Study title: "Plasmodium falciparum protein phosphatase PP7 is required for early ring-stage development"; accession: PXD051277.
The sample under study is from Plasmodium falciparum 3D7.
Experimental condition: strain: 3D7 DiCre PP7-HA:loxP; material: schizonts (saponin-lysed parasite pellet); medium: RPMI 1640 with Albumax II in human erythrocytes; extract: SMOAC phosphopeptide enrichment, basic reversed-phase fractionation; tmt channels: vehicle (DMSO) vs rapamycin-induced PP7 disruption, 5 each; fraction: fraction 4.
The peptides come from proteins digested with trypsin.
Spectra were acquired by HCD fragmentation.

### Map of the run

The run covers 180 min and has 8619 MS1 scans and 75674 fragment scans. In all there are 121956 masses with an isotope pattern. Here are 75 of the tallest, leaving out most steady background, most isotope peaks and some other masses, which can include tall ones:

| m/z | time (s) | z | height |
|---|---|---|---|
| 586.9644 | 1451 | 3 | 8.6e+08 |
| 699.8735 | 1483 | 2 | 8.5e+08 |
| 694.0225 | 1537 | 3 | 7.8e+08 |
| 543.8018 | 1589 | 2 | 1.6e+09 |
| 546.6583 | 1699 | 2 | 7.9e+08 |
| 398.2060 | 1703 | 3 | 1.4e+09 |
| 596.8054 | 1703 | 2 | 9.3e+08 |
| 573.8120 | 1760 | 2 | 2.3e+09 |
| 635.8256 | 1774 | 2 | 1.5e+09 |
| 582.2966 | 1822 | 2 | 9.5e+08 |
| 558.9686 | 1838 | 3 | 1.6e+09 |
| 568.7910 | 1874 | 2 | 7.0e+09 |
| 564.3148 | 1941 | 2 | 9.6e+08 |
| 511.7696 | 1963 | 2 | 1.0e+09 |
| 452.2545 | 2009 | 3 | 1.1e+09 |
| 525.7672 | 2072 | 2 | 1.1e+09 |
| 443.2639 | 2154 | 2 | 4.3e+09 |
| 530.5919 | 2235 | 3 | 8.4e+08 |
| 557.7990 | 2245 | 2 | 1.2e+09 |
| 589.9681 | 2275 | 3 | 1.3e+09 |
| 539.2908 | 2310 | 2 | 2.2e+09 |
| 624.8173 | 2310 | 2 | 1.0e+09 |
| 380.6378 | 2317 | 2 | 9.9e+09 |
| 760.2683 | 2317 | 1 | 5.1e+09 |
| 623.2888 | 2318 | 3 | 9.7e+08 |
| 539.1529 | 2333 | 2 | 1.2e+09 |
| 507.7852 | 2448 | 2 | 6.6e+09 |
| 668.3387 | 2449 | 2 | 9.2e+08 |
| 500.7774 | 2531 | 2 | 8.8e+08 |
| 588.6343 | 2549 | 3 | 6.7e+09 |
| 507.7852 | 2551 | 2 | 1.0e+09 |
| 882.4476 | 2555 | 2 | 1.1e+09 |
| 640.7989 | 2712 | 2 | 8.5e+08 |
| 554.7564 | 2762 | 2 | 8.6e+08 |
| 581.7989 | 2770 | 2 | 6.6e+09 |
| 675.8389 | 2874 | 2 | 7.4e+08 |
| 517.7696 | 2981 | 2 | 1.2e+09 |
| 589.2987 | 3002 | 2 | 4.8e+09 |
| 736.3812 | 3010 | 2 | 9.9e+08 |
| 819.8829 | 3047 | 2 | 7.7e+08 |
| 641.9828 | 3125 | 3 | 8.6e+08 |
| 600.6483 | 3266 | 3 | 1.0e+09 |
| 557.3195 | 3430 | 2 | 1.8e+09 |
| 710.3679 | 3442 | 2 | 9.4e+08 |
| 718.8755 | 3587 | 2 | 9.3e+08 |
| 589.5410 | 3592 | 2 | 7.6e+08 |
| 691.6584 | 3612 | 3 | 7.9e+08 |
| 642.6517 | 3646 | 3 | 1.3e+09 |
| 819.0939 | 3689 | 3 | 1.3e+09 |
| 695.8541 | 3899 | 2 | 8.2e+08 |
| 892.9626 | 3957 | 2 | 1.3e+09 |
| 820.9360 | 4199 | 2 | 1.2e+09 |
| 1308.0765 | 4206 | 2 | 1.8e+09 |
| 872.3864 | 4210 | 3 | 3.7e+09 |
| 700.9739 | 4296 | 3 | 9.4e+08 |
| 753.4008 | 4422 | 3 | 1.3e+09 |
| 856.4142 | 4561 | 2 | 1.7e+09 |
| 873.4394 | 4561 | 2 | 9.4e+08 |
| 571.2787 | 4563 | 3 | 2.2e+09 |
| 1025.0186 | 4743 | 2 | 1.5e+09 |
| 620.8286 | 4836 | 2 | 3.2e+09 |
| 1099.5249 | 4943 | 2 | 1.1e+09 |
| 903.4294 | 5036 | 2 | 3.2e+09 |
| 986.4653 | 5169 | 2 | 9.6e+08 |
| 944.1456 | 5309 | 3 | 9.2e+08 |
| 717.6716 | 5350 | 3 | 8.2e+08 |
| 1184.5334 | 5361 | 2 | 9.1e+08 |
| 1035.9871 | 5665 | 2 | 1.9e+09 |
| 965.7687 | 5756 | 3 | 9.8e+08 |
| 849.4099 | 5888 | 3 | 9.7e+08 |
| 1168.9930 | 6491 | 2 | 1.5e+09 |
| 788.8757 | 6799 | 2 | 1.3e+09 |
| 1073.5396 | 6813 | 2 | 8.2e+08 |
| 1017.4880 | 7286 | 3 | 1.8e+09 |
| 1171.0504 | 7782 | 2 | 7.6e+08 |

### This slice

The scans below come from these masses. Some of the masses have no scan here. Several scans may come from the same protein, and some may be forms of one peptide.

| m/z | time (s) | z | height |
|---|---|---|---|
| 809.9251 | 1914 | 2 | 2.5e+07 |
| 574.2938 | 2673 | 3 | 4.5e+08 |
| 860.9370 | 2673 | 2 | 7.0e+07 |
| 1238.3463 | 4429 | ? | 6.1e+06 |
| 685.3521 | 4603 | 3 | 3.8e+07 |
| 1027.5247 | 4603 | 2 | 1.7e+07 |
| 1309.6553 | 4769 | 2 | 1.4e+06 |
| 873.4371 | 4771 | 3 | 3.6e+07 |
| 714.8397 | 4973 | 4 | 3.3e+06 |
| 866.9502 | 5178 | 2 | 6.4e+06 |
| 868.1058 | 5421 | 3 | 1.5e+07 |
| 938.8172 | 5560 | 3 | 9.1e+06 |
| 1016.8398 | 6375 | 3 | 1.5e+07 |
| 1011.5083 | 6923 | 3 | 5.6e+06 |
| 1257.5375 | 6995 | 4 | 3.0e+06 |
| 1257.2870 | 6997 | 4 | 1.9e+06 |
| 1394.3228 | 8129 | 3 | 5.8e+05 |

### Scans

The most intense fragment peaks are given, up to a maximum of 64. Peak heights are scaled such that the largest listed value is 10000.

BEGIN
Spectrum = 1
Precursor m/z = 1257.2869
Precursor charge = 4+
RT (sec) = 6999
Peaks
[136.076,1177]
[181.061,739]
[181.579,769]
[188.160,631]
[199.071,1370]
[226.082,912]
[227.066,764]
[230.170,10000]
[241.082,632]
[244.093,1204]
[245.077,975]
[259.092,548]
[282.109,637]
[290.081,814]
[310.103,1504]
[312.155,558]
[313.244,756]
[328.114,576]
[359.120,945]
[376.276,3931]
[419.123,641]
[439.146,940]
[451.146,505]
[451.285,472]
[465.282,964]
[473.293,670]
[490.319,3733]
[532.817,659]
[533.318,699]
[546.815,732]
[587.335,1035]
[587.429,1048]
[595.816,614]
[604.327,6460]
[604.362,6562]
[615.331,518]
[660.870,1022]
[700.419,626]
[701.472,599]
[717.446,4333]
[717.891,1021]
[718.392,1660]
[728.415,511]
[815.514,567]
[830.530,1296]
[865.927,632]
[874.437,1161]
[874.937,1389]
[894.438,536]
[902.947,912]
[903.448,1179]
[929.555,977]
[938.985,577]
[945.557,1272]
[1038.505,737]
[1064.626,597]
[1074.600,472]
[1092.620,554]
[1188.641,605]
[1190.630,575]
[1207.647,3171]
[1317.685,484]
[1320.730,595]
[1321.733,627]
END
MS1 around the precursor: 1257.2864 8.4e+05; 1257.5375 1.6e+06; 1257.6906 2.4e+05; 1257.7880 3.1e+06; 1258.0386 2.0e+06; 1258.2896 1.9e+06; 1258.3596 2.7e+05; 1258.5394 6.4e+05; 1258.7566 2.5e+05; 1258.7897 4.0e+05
Candidate sequences:
1) (tmt)-K(tmt)NNNYDINES(ph)DGVGDYGDDEC(cam)EEES(ph)EIENEDIINNK(tmt) (more likely than not)
2) (tmt)-K(tmt)NNNYDINES(ph)DGVGDY(ph)GDDEC(cam)EEESEIENEDIINNK(tmt) (less likely)
These differ only in where the modification sits.
Fragment ions (top candidate):
- 376.276: y1
- 490.319: y2
- 604.362: y3
- 717.446: y4
- 830.530: y5
- 945.557: y6
- 1074.600: y7
- 1188.641: y8
- 1317.685: y9
- 587.429: b1
- 701.472: b2
- 815.514: b3
- 929.555: b4
- 465.282: b4++
- 1092.620: b5
- 546.815: b5++
- 1207.647: b6
- 604.327: b6++
- 1320.730: b7
- 660.870: b7++
- 717.891: b8++
- 473.293: y2-NH3
- 587.335: y3-NH3
- 700.419: y4-NH3
- 1190.630: b6-NH3
- 595.816: b6-NH3++
- 874.437: b11-H3PO4++
- 902.947: b12-H3PO4++
- 1038.505: b15-H3PO4++
- 1064.626: a5
- 226.082: internal NE-H2O
- 227.066: internal DE-H2O
- 241.082: internal EE-H2O
- 244.093: internal NE
- 245.077: internal DE
- 259.092: internal EE
- 290.081: internal EC(cam)
- 359.120: internal NED
- 419.123: internal EC(cam)E
- 451.146: internal DYGD
- 136.076: imm. Y
- 230.170: cleaved tag
- 718.392: b8++ isotope
- 874.937: b11-H3PO4++ isotope
- 903.448: b12-H3PO4++ isotope
- 1321.733: b7 isotope

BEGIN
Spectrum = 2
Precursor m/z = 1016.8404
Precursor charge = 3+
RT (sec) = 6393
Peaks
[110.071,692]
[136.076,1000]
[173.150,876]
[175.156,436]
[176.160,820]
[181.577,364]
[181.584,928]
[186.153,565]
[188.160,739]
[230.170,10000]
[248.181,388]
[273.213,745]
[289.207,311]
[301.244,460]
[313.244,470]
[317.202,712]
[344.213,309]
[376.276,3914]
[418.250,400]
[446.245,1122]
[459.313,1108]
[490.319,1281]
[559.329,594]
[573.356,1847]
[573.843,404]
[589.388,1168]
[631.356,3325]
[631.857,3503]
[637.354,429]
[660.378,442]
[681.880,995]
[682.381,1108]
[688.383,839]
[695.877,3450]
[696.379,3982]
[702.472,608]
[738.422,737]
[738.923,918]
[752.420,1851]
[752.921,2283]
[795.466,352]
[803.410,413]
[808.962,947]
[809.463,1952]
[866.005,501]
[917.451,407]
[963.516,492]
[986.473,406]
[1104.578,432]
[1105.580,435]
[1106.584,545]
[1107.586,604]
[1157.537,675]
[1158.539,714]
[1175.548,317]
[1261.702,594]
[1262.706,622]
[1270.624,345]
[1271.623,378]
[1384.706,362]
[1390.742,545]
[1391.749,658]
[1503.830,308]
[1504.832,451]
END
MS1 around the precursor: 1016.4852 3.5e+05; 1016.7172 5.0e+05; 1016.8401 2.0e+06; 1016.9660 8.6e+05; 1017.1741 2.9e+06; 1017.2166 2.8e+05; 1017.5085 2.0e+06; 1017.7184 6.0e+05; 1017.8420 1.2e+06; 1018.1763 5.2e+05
Candidate sequences:
1) (tmt)-SELTK(tmt)EDEILLGNS(ph)NDDNM(ox)K(tmt) (almost certain)
Fragment ions:
- 376.276: y1
- 637.354: y3
- 317.202: b1
- 446.245: b2
- 559.329: b3
- 660.378: b4
- 573.843: b6++
- 1261.702: b7
- 631.356: b7++
- 1390.742: b8
- 695.877: b8++
- 1503.830: b9
- 752.420: b9++
- 808.962: b10++
- 459.313: y2-CH4SO
- 573.356: y3-CH4SO
- 688.383: y4-CH4SO
- 803.410: y5-CH4SO
- 917.451: y6-CH4SO
- 289.207: a1
- 418.250: a2
- 230.170: cleaved tag
- 631.857: b7++ isotope
- 696.379: b8++ isotope
- 752.921: b9++ isotope
- 1262.706: b7 isotope
- 1391.749: b8 isotope
- 1504.832: b9 isotope

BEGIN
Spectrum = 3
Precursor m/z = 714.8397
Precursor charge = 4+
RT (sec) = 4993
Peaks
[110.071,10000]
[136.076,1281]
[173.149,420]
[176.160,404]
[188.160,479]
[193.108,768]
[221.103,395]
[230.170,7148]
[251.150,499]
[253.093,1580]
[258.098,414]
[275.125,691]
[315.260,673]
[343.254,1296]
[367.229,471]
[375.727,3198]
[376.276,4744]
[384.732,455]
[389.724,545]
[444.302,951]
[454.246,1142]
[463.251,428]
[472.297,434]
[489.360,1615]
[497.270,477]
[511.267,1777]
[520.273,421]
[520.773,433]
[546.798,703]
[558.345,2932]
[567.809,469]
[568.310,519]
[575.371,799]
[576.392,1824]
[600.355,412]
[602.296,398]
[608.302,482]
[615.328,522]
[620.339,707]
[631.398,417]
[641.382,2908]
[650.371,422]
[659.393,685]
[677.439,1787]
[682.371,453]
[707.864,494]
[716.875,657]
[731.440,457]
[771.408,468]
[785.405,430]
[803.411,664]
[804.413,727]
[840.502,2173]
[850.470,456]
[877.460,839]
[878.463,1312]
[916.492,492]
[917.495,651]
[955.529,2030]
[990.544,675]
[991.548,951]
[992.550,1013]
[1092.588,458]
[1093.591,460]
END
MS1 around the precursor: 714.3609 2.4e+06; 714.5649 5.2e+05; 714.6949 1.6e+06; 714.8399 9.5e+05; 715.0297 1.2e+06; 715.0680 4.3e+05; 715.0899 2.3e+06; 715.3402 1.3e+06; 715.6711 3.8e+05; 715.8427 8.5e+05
Candidate sequences:
1) (tmt)-LTNT(ph)HENLLS(ph)DHHDYTSLK(tmt) (almost certain)
Fragment ions:
- 376.276: y1
- 489.360: y2
- 576.392: y3
- 677.439: y4
- 840.502: y5
- 955.529: y6
- 1092.588: y7
- 546.798: y7++
- 615.328: y8++
- 343.254: b1
- 444.302: b2
- 558.345: b3
- 877.460: y13-H3PO4++
- 641.382: b4-H3PO4
- 389.724: b5-H3PO4++
- 454.246: b6-H3PO4++
- 511.267: b7-H3PO4++
- 567.809: b8-H3PO4++
- 315.260: a1
- 253.093: internal DH
- 275.125: internal HH
- 110.071: imm. H
- 136.076: imm. Y
- 230.170: cleaved tag
- 568.310: b8-H3PO4++ isotope
- 1093.591: y7 isotope

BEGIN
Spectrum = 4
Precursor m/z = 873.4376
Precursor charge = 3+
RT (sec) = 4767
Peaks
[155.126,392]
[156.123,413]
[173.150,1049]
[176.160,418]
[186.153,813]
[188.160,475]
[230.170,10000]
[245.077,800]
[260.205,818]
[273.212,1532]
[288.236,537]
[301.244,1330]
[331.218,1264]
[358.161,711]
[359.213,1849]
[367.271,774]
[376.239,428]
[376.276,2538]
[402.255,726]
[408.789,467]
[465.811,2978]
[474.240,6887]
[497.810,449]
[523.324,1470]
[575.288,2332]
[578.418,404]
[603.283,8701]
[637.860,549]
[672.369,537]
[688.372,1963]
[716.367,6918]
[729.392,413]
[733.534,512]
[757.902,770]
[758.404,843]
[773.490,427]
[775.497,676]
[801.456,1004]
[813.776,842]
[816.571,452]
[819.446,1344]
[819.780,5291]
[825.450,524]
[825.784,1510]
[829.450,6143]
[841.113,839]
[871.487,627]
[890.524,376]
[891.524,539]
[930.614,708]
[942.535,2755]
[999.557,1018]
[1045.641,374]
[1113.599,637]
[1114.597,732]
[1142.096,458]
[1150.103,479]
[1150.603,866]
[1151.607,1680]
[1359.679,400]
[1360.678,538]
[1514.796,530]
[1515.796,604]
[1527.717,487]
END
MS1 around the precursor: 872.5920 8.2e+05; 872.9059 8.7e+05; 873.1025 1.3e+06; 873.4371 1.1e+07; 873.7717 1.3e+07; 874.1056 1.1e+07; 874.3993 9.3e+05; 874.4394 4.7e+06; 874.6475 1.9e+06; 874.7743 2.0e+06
Candidate sequences:
1) (tmt)-EDEILLGNS(ph)NDDNM(ox)K(tmt)K(tmt) (almost certain)
Fragment ions:
- 376.276: y1
- 733.534: y2
- 367.271: y2++
- 497.810: y4++
- 359.213: b1
- 474.240: b2
- 603.283: b3
- 716.367: b4
- 829.450: b5
- 942.535: b6
- 999.557: b7
- 1113.599: b8
- 816.571: y3-CH4SO
- 930.614: y4-CH4SO
- 465.811: y4-CH4SO++
- 1045.641: y5-CH4SO
- 331.218: a1
- 575.288: a3
- 688.372: a4
- 801.456: a5
- 245.077: internal DE
- 358.161: internal DEI
- 230.170: cleaved tag
- 1114.597: b8 isotope

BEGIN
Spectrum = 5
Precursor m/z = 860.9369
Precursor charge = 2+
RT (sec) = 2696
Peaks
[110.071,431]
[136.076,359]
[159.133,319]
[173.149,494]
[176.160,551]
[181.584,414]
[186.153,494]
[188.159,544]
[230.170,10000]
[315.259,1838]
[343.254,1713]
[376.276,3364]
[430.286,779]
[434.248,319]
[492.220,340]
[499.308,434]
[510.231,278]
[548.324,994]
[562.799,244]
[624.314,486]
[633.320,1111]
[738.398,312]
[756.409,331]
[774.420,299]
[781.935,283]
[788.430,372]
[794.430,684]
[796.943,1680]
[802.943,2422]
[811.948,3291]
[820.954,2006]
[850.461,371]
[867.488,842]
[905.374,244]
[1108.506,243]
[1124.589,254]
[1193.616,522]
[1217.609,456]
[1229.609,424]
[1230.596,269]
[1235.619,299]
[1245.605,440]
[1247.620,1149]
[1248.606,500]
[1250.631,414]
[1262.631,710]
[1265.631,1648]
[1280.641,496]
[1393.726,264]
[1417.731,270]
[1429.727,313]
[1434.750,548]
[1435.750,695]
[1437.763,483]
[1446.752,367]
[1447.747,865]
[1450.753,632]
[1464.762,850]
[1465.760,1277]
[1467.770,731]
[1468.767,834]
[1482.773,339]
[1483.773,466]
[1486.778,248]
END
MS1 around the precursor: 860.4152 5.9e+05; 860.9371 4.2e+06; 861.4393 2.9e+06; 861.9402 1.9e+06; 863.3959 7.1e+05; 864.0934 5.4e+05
Candidate sequences:
1) (tmt)-ISS(ph)QEYRGDK(tmt) (almost certain)
Fragment ions:
- 376.276: y1
- 548.324: y3
- 867.488: y5
- 434.248: y5++
- 1124.589: y7
- 562.799: y7++
- 343.254: b1
- 430.286: b2
- 850.461: y5-NH3
- 1193.616: y8-H3PO4
- 1280.641: y9-H3PO4
- 499.308: b3-H3PO4
- 756.409: b5-H3PO4
- 1247.620: b9-H3PO4
- 624.314: b9-H3PO4++
- 315.259: a1
- 811.948: precursor-H3PO4++
- 492.220: internal YRGD
- 136.076: imm. Y
- 230.170: cleaved tag

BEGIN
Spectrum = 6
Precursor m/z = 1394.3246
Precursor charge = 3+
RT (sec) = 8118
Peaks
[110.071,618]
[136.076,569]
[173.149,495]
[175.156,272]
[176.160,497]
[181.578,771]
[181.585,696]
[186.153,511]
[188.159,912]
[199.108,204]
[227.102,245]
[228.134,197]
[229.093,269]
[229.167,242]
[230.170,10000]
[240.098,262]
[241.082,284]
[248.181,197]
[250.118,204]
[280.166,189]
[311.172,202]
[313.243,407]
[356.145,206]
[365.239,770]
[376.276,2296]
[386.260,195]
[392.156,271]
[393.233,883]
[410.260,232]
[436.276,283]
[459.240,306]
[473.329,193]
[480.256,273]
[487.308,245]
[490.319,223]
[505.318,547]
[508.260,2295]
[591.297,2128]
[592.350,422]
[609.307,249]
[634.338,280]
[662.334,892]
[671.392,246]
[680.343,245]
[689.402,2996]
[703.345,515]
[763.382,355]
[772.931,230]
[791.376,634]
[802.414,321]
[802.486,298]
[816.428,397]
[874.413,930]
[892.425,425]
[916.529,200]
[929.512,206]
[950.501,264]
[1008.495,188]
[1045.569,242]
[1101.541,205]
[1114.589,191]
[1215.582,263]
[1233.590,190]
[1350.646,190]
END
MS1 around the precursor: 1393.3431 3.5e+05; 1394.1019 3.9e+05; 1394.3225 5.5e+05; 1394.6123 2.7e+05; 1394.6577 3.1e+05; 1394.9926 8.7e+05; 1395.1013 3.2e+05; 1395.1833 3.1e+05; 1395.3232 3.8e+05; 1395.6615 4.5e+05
Candidate sequences:
1) (tmt)-YDTAET(ph)LNNY(ph)IVNIDEDNK(tmt)YEENLPSEK(tmt) (less likely)
2) (tmt)-YDTAET(ph)LNNYIVNIDEDNK(tmt)Y(ph)EENLPSEK(tmt) (less likely)
3) (tmt)-YDT(ph)AETLNNY(ph)IVNIDEDNK(tmt)YEENLPSEK(tmt) (less likely)
4) (tmt)-YDT(ph)AETLNNYIVNIDEDNK(tmt)Y(ph)EENLPSEK(tmt) (less likely)
These differ only in where the modification sits.
Fragment ions (top candidate):
- 376.276: y1
- 505.318: y2
- 592.350: y3
- 689.402: y4
- 802.486: y5
- 916.529: y6
- 1045.569: y7
- 393.233: b1
- 508.260: b2
- 609.307: b3
- 680.343: b4
- 487.308: y2-H2O
- 671.392: y4-H2O
- 591.297: b3-H2O
- 662.334: b4-H2O
- 791.376: b5-H2O
- 892.425: b6-H3PO4
- 1233.590: b9-H3PO4
- 365.239: a1
- 228.134: internal LN
- 229.093: internal NN
- 136.076: imm. Y
- 230.170: cleaved tag

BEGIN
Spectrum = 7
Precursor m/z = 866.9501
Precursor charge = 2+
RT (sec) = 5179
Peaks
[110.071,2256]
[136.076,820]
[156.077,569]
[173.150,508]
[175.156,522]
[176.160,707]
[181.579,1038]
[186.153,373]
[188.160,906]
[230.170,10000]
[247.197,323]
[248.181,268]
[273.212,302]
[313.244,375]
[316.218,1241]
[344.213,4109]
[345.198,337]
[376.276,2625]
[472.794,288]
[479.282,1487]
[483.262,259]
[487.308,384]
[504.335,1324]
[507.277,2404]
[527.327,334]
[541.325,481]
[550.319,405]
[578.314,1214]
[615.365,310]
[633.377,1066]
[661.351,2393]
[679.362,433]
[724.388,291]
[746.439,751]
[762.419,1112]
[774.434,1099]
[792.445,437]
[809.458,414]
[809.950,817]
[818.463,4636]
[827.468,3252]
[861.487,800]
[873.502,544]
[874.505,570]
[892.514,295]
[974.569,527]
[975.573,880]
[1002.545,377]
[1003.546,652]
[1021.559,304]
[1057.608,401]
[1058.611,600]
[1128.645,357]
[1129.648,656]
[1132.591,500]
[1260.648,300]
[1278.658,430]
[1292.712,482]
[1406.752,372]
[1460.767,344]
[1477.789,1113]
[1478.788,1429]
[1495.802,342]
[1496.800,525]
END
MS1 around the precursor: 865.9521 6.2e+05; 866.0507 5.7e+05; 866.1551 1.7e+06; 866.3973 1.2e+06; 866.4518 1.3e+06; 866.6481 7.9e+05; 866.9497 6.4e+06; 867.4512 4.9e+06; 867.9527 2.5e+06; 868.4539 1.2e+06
Candidate sequences:
1) (tmt)-NYAT(ph)LVEEQK(tmt) (almost certain)
Fragment ions:
- 376.276: y1
- 504.335: y2
- 633.377: y3
- 762.419: y4
- 861.487: y5
- 974.569: y6
- 344.213: b1
- 507.277: b2
- 578.314: b3
- 487.308: y2-NH3
- 615.365: y3-H2O
- 1057.608: y7-H3PO4
- 1128.645: y8-H3PO4
- 661.351: b4-H3PO4
- 774.434: b5-H3PO4
- 873.502: b6-H3PO4
- 1002.545: b7-H3PO4
- 316.218: a1
- 479.282: a2
- 550.319: a3
- 136.076: imm. Y
- 230.170: cleaved tag
- 874.505: b6-H3PO4 isotope

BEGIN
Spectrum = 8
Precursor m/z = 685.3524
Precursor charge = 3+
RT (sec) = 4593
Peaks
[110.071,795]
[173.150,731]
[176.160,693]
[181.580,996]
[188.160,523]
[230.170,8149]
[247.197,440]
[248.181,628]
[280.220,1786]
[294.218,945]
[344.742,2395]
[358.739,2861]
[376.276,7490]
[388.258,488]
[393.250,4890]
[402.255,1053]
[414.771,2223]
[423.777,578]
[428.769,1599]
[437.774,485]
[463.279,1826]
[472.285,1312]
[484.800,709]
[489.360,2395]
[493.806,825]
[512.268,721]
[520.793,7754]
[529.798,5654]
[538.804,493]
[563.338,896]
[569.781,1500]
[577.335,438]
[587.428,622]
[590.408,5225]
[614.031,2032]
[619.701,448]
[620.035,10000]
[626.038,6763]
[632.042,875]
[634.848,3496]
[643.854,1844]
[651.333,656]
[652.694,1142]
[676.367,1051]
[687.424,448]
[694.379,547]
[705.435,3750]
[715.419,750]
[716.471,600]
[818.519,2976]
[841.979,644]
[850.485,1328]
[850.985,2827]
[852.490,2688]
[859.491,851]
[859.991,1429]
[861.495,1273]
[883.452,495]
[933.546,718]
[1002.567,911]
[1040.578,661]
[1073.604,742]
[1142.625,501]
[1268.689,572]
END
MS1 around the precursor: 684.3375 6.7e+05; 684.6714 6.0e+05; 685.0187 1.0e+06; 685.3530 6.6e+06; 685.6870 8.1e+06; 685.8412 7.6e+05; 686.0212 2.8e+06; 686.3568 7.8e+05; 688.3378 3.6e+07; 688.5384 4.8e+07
Candidate sequences:
1) (tmt)-K(tmt)ES(ph)AS(ph)DIDTIK(tmt) (almost certain)
Fragment ions:
- 376.276: y1
- 489.360: y2
- 590.408: y3
- 705.435: y4
- 818.519: y5
- 933.546: y6
- 587.428: b1
- 294.218: b1++
- 716.471: b2
- 358.739: b2++
- 687.424: y4-H2O
- 1002.567: y7-H3PO4
- 1073.604: y8-H3PO4
- 393.250: b3-H3PO4++
- 428.769: b4-H3PO4++
- 512.268: b5-H3PO4++
- 569.781: b6-H3PO4++
- 652.694: precursor-H3PO4+++
- 230.170: cleaved tag

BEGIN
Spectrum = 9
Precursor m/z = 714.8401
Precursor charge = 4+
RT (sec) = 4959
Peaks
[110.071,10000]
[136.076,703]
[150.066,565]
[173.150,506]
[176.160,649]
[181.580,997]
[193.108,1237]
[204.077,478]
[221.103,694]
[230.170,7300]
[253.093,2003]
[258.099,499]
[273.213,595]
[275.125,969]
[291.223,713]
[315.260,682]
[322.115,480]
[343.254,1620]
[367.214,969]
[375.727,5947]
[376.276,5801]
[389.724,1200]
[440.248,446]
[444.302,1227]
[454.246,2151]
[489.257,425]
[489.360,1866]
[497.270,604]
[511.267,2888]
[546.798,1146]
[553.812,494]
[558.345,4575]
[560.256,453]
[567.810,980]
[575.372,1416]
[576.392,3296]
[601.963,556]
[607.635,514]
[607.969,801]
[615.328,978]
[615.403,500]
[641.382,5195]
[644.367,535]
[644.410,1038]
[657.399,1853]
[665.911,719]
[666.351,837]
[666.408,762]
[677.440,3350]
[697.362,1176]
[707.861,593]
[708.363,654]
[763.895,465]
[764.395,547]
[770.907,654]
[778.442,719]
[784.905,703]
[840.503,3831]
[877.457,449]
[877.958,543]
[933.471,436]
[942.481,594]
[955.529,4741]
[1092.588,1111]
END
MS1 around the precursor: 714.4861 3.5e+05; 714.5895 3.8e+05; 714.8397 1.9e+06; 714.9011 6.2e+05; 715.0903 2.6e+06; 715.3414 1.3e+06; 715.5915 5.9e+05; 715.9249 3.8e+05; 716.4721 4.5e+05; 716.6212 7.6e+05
The same precursor as scan 3. Recurring here: that scan's y2, y3, y4, y5, y6, y7, y7++ and y8++.
Candidate sequences:
1) (tmt)-LTNT(ph)HENLLS(ph)DHHDYTSLK(tmt) (almost certain)
Fragment ions:
- 376.276: y1
- 489.360: y2
- 576.392: y3
- 677.440: y4
- 840.503: y5
- 955.529: y6
- 1092.588: y7
- 546.798: y7++
- 615.328: y8++
- 343.254: b1
- 444.302: b2
- 558.345: b3
- 560.256: b7++
- 763.895: y11-H3PO4++
- 877.457: y13-H3PO4++
- 641.382: b4-H3PO4
- 778.442: b5-H3PO4
- 389.724: b5-H3PO4++
- 454.246: b6-H3PO4++
- 511.267: b7-H3PO4++
- 567.810: b8-H3PO4++
- 315.260: a1
- 253.093: internal DH
- 275.125: internal HH
- 110.071: imm. H
- 136.076: imm. Y
- 230.170: cleaved tag
- 764.395: y11-H3PO4++ isotope
- 877.958: y13-H3PO4++ isotope

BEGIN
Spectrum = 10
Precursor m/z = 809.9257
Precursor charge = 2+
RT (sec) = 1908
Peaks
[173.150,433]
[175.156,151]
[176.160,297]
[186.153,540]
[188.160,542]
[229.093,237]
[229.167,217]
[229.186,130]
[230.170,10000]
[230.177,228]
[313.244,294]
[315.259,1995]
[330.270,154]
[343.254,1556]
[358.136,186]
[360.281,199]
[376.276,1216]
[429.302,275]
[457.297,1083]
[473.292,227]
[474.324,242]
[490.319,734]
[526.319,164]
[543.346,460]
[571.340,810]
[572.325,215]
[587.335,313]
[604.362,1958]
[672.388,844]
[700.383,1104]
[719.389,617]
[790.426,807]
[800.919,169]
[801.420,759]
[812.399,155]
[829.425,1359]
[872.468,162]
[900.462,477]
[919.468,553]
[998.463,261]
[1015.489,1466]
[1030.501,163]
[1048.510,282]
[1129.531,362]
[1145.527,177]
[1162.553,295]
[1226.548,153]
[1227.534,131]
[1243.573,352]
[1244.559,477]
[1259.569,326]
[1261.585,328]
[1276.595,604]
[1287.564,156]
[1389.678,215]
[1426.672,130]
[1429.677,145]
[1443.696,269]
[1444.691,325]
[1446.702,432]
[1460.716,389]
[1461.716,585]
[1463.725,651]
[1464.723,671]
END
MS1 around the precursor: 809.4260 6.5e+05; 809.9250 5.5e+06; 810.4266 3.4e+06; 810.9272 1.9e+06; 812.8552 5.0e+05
Candidate sequences:
1) (tmt)-INNEEADNNK(tmt) (almost certain)
Fragment ions:
- 376.276: y1
- 490.319: y2
- 604.362: y3
- 719.389: y4
- 790.426: y5
- 919.468: y6
- 1048.510: y7
- 1162.553: y8
- 1276.595: y9
- 343.254: b1
- 457.297: b2
- 571.340: b3
- 700.383: b4
- 829.425: b5
- 900.462: b6
- 1015.489: b7
- 1129.531: b8
- 1243.573: b9
- 473.292: y2-NH3
- 587.335: y3-NH3
- 1030.501: y7-H2O
- 1145.527: y8-NH3
- 1259.569: y9-NH3
- 812.399: b5-NH3
- 998.463: b7-NH3
- 1226.548: b9-NH3
- 315.259: a1
- 429.302: a2
- 543.346: a3
- 672.388: a4
- 872.468: a6
- 800.919: precursor-H2O++
- 229.093: internal NN
- 358.136: internal NNE
- 230.170: cleaved tag

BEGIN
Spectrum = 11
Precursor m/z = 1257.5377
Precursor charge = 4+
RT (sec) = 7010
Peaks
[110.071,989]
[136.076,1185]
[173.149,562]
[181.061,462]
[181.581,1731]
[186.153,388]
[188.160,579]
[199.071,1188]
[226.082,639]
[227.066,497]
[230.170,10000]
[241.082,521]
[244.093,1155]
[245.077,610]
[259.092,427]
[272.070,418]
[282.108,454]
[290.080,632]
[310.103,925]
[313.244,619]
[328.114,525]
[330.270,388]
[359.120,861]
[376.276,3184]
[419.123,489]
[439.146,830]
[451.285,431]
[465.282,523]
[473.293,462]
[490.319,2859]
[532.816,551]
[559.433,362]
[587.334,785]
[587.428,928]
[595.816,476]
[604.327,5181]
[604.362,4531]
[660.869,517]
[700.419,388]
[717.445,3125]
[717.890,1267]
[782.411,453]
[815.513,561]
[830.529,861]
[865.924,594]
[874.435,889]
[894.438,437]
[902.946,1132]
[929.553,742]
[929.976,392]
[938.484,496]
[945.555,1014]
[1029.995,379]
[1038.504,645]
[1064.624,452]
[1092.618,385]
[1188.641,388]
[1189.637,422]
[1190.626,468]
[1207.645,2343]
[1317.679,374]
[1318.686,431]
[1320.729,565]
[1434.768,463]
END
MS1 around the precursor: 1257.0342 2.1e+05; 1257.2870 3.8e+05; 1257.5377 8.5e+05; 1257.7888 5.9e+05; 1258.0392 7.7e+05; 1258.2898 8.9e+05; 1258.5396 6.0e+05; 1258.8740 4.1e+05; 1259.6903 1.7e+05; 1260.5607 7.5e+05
Candidate sequences:
1) (tmt)-K(tmt)NNNYDINES(ph)DGVGDYGDDEC(cam)EEES(ph)EIENEDIINNK(tmt) as its M+1 isotope (more likely than not)
2) (tmt)-K(tmt)NNNYDINES(ph)DGVGDY(ph)GDDEC(cam)EEESEIENEDIINNK(tmt) as its M+1 isotope (less likely)
These differ only in where the modification sits.
Fragment ions (top candidate):
- 376.276: y1
- 490.319: y2
- 604.362: y3
- 717.445: y4
- 830.529: y5
- 945.555: y6
- 1188.641: y8
- 1317.679: y9
- 587.428: b1
- 815.513: b3
- 929.553: b4
- 465.282: b4++
- 1092.618: b5
- 1207.645: b6
- 604.327: b6++
- 1320.729: b7
- 660.869: b7++
- 1434.768: b8
- 717.890: b8++
- 782.411: b9++
- 473.293: y2-NH3
- 587.334: y3-NH3
- 700.419: y4-NH3
- 1189.637: b6-H2O
- 1190.626: b6-NH3
- 595.816: b6-NH3++
- 874.435: b11-H3PO4++
- 902.946: b12-H3PO4++
- 1038.504: b15-H3PO4++
- 559.433: a1
- 1064.624: a5
- 226.082: internal NE-H2O
- 227.066: internal DE-H2O
- 241.082: internal EE-H2O
- 244.093: internal NE
- 245.077: internal DE
- 259.092: internal EE
- 272.070: internal EC(cam)-H2O
- 290.080: internal EC(cam)
- 359.120: internal NED
- 419.123: internal EC(cam)E
- 136.076: imm. Y
- 230.170: cleaved tag
- 1318.686: y9 isotope

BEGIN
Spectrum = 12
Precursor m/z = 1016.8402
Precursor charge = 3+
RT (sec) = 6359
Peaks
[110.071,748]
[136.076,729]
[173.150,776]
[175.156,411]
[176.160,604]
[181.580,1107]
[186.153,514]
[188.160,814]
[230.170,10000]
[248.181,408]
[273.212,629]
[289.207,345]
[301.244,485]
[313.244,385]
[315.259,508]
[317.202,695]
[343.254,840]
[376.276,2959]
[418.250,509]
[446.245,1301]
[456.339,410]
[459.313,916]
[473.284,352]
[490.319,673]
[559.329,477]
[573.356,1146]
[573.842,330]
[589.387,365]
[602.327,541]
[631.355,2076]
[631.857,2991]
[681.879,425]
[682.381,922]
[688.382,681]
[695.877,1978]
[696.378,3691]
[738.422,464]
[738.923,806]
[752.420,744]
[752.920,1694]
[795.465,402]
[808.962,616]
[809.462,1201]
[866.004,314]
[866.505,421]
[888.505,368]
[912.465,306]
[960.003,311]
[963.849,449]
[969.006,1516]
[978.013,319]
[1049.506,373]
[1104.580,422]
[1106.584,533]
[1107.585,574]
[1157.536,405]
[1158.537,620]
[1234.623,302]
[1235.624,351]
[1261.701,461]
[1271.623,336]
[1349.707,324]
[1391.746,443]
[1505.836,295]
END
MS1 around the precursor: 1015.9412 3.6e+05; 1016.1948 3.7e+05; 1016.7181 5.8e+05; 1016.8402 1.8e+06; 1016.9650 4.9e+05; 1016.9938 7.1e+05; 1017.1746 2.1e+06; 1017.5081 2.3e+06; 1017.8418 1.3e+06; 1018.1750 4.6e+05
The same precursor as scan 2. Shared peaks include scan 2's b3, b6++, b7, b7++, b8++, b9++, b10++ and y1.
Candidate sequences:
1) (tmt)-SELTK(tmt)EDEILLGNS(ph)NDDNM(ox)K(tmt) (highly likely)
Fragment ions:
- 376.276: y1
- 317.202: b1
- 446.245: b2
- 559.329: b3
- 573.842: b6++
- 1261.701: b7
- 631.355: b7++
- 695.877: b8++
- 752.420: b9++
- 808.962: b10++
- 459.313: y2-CH4SO
- 573.356: y3-CH4SO
- 688.382: y4-CH4SO
- 289.207: a1
- 418.250: a2
- 230.170: cleaved tag
- 631.857: b7++ isotope
- 809.462: b10++ isotope

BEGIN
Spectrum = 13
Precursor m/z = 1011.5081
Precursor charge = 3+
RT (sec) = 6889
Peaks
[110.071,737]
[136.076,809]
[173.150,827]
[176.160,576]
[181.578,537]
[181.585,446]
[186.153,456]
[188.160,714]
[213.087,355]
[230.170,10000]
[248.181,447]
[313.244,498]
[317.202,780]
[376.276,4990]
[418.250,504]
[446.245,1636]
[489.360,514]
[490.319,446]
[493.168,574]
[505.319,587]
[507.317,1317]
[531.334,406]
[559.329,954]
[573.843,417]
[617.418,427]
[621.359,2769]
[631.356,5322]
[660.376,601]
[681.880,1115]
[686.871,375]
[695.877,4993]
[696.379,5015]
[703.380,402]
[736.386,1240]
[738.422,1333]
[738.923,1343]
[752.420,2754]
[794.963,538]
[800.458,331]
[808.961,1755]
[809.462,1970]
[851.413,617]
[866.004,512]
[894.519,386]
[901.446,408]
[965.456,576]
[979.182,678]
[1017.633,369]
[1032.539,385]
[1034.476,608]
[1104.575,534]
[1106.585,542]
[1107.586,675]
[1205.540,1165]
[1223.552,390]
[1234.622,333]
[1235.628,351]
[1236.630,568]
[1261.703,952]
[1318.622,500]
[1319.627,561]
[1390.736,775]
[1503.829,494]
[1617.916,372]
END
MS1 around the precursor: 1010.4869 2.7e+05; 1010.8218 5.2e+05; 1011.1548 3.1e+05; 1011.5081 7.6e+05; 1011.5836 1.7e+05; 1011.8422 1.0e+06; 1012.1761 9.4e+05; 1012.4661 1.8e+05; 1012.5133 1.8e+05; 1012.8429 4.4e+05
Against scan 12, this peptide measures about 16.00 Da lighter. The peaks in common include that scan's b3, b6++, b7, b7++, b8++, b9++, b10++ and y1.
Candidate sequences:
1) (tmt)-SELTK(tmt)EDEILLGNS(ph)NDDNMK(tmt) (almost certain)
Fragment ions:
- 376.276: y1
- 507.317: y2
- 621.359: y3
- 736.386: y4
- 851.413: y5
- 965.456: y6
- 317.202: b1
- 446.245: b2
- 559.329: b3
- 660.376: b4
- 1017.633: b5
- 573.843: b6++
- 1261.703: b7
- 631.356: b7++
- 1390.736: b8
- 695.877: b8++
- 1503.829: b9
- 752.420: b9++
- 808.961: b10++
- 1034.476: y7-H3PO4
- 1205.540: y9-H3PO4
- 1318.622: y10-H3PO4
- 686.871: b8-H2O++
- 418.250: a2
- 531.334: a3
- 703.380: internal TK(tmt)ED
- 230.170: cleaved tag
- 696.379: b8++ isotope
- 809.462: b10++ isotope
- 1319.627: y10-H3PO4 isotope

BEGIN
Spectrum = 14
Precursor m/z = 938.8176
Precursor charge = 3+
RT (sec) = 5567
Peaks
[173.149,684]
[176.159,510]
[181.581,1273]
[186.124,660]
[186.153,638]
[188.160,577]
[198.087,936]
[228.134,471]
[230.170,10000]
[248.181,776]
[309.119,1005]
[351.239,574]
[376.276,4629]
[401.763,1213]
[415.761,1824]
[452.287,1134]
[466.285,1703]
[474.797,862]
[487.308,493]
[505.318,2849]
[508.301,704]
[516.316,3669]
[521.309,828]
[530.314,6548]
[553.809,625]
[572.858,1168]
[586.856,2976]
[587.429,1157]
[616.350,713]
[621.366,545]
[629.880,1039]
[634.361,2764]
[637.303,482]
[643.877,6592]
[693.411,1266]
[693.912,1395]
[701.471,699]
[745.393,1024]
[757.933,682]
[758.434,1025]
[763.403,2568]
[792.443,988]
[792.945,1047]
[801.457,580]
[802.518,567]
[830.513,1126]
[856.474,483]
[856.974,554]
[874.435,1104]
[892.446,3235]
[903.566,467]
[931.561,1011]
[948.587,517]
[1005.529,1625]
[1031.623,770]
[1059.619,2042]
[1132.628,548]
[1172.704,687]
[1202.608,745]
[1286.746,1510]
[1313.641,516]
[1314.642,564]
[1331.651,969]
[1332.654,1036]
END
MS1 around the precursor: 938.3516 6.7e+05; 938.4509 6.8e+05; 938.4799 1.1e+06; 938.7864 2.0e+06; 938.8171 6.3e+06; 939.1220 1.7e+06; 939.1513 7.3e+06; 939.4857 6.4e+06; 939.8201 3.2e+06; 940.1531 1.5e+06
Candidate sequences:
1) (tmt)-K(tmt)NETQLNVES(ph)QLEEEEK(tmt) (almost certain)
Fragment ions:
- 376.276: y1
- 505.318: y2
- 634.361: y3
- 763.403: y4
- 892.446: y5
- 1005.529: y6
- 587.429: b1
- 701.471: b2
- 351.239: b2++
- 830.513: b3
- 415.761: b3++
- 931.561: b4
- 466.285: b4++
- 1059.619: b5
- 530.314: b5++
- 1172.704: b6
- 586.856: b6++
- 1286.746: b7
- 643.877: b7++
- 693.411: b8++
- 757.933: b9++
- 487.308: y2-H2O
- 616.350: y3-H2O
- 745.393: y4-H2O
- 874.435: y5-H2O
- 1202.608: y8-H3PO4
- 1331.651: y9-H3PO4
- 521.309: b5-H2O++
- 792.443: b10-H3PO4++
- 856.474: b11-H3PO4++
- 802.518: a3
- 903.566: a4
- 1031.623: a5
- 228.134: internal LN
- 230.170: cleaved tag
- 693.912: b8++ isotope
- 758.434: b9++ isotope
- 792.945: b10-H3PO4++ isotope
- 856.974: b11-H3PO4++ isotope
- 1332.654: y9-H3PO4 isotope

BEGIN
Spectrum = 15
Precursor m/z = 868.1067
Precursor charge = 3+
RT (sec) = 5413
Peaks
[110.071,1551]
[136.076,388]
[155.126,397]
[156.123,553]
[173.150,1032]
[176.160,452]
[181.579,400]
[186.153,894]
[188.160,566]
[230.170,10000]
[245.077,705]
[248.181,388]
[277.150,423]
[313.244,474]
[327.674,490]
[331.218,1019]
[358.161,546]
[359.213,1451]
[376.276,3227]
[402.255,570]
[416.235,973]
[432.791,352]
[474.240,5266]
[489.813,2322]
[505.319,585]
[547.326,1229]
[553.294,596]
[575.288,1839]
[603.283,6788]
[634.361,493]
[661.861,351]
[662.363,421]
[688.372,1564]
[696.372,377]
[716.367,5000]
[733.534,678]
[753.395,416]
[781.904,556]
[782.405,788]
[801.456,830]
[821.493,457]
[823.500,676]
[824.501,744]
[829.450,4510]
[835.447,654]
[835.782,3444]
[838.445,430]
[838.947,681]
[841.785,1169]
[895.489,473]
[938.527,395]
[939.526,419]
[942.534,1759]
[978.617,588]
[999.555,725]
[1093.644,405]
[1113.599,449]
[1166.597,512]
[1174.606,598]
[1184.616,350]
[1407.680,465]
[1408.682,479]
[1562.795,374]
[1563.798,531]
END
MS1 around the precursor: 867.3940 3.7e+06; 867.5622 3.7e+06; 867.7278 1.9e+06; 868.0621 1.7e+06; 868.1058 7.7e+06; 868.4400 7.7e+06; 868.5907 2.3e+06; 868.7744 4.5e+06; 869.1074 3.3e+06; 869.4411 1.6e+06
Against scan 4, this peptide measures about 15.99 Da lighter. Shared peaks include scan 4's b3, b4, b5, b6, b7, b8, y1 and y2. Moved by the same mass, divided by the ion's charge: that scan's y4++ to 489.813.
Candidate sequences:
1) (tmt)-EDEILLGNS(ph)NDDNMK(tmt)K(tmt) (almost certain)
Fragment ions:
- 376.276: y1
- 733.534: y2
- 432.791: y3++
- 978.617: y4
- 489.813: y4++
- 1093.644: y5
- 547.326: y5++
- 661.861: y7++
- 359.213: b1
- 474.240: b2
- 603.283: b3
- 716.367: b4
- 829.450: b5
- 942.534: b6
- 999.555: b7
- 1113.599: b8
- 696.372: y8-H3PO4++
- 753.395: y9-H3PO4++
- 1562.795: y10-H3PO4
- 781.904: y10-H3PO4++
- 838.445: y11-H3PO4++
- 331.218: a1
- 575.288: a3
- 688.372: a4
- 801.456: a5
- 835.447: precursor-H3PO4+++
- 245.077: internal DE
- 358.161: internal DEI
- 230.170: cleaved tag
- 662.363: y7++ isotope
- 782.405: y10-H3PO4++ isotope
- 838.947: y11-H3PO4++ isotope
- 1563.798: y10-H3PO4 isotope

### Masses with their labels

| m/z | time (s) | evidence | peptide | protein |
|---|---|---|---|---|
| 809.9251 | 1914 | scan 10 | (tmt)-INNEEADNNK(tmt) | Uncharacterized protein (C0H4L6) |
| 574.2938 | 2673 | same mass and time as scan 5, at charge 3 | (tmt)-ISS(ph)QEYRGDK(tmt) | Uncharacterized protein (C0H4L6) |
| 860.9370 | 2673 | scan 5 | (tmt)-ISS(ph)QEYRGDK(tmt) | Uncharacterized protein (C0H4L6) |
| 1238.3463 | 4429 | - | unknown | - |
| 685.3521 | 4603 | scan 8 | (tmt)-K(tmt)ES(ph)AS(ph)DIDTIK(tmt) | Uncharacterized protein (C0H4L6) |
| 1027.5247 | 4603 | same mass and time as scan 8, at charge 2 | (tmt)-K(tmt)ES(ph)AS(ph)DIDTIK(tmt) | Uncharacterized protein (C0H4L6) |
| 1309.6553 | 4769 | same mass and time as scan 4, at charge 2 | (tmt)-EDEILLGNS(ph)NDDNM(ox)K(tmt)K(tmt) | Uncharacterized protein (C0H4L6) |
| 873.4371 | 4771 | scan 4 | (tmt)-EDEILLGNS(ph)NDDNM(ox)K(tmt)K(tmt) | Uncharacterized protein (C0H4L6) |
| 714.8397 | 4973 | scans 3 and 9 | (tmt)-LTNT(ph)HENLLS(ph)DHHDYTSLK(tmt) | Rhomboid-like protease (Q8ILY3) |
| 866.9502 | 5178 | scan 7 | (tmt)-NYAT(ph)LVEEQK(tmt) | Rhomboid-like protease (Q8ILY3) |
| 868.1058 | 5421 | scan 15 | (tmt)-EDEILLGNS(ph)NDDNMK(tmt)K(tmt) | Uncharacterized protein (C0H4L6) |
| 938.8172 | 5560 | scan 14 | (tmt)-K(tmt)NETQLNVES(ph)QLEEEEK(tmt) | Uncharacterized protein (C0H4L6) |
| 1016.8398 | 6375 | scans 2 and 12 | (tmt)-SELTK(tmt)EDEILLGNS(ph)NDDNM(ox)K(tmt) | Uncharacterized protein (C0H4L6) |
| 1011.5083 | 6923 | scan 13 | (tmt)-SELTK(tmt)EDEILLGNS(ph)NDDNMK(tmt) | Uncharacterized protein (C0H4L6) |
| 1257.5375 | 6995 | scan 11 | (tmt)-K(tmt)NNNYDINES(ph)DGVGDYGDDEC(cam)EEES(ph)EIENEDIINNK(tmt) as its M+1 isotope (site uncertain) | Rhomboid-like protease (Q8ILY3) |
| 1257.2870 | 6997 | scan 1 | (tmt)-K(tmt)NNNYDINES(ph)DGVGDYGDDEC(cam)EEES(ph)EIENEDIINNK(tmt) (site uncertain) | Rhomboid-like protease (Q8ILY3) |
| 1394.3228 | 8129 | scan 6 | (tmt)-YDTAET(ph)LNNY(ph)IVNIDEDNK(tmt)YEENLPSEK(tmt) (site uncertain) | Rhomboid-like protease (Q8ILY3) |

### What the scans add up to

- Scans 1, 3, 6, 7, 9 and 11: 4 peptides of Rhomboid-like protease (PF3D7_1411200, Q8ILY3). These scans cover residues 76-111, 234-252, 334-361 and 404-413 of its 738 residues.
- Scans 2, 4, 5, 8, 10, 12, 13, 14 and 15: 6 peptides of Uncharacterized protein (PF3D7_0706500, C0H4L6). These scans cover residues 94-110, 128-148, 195-204 and 648-668 of its 1706 residues.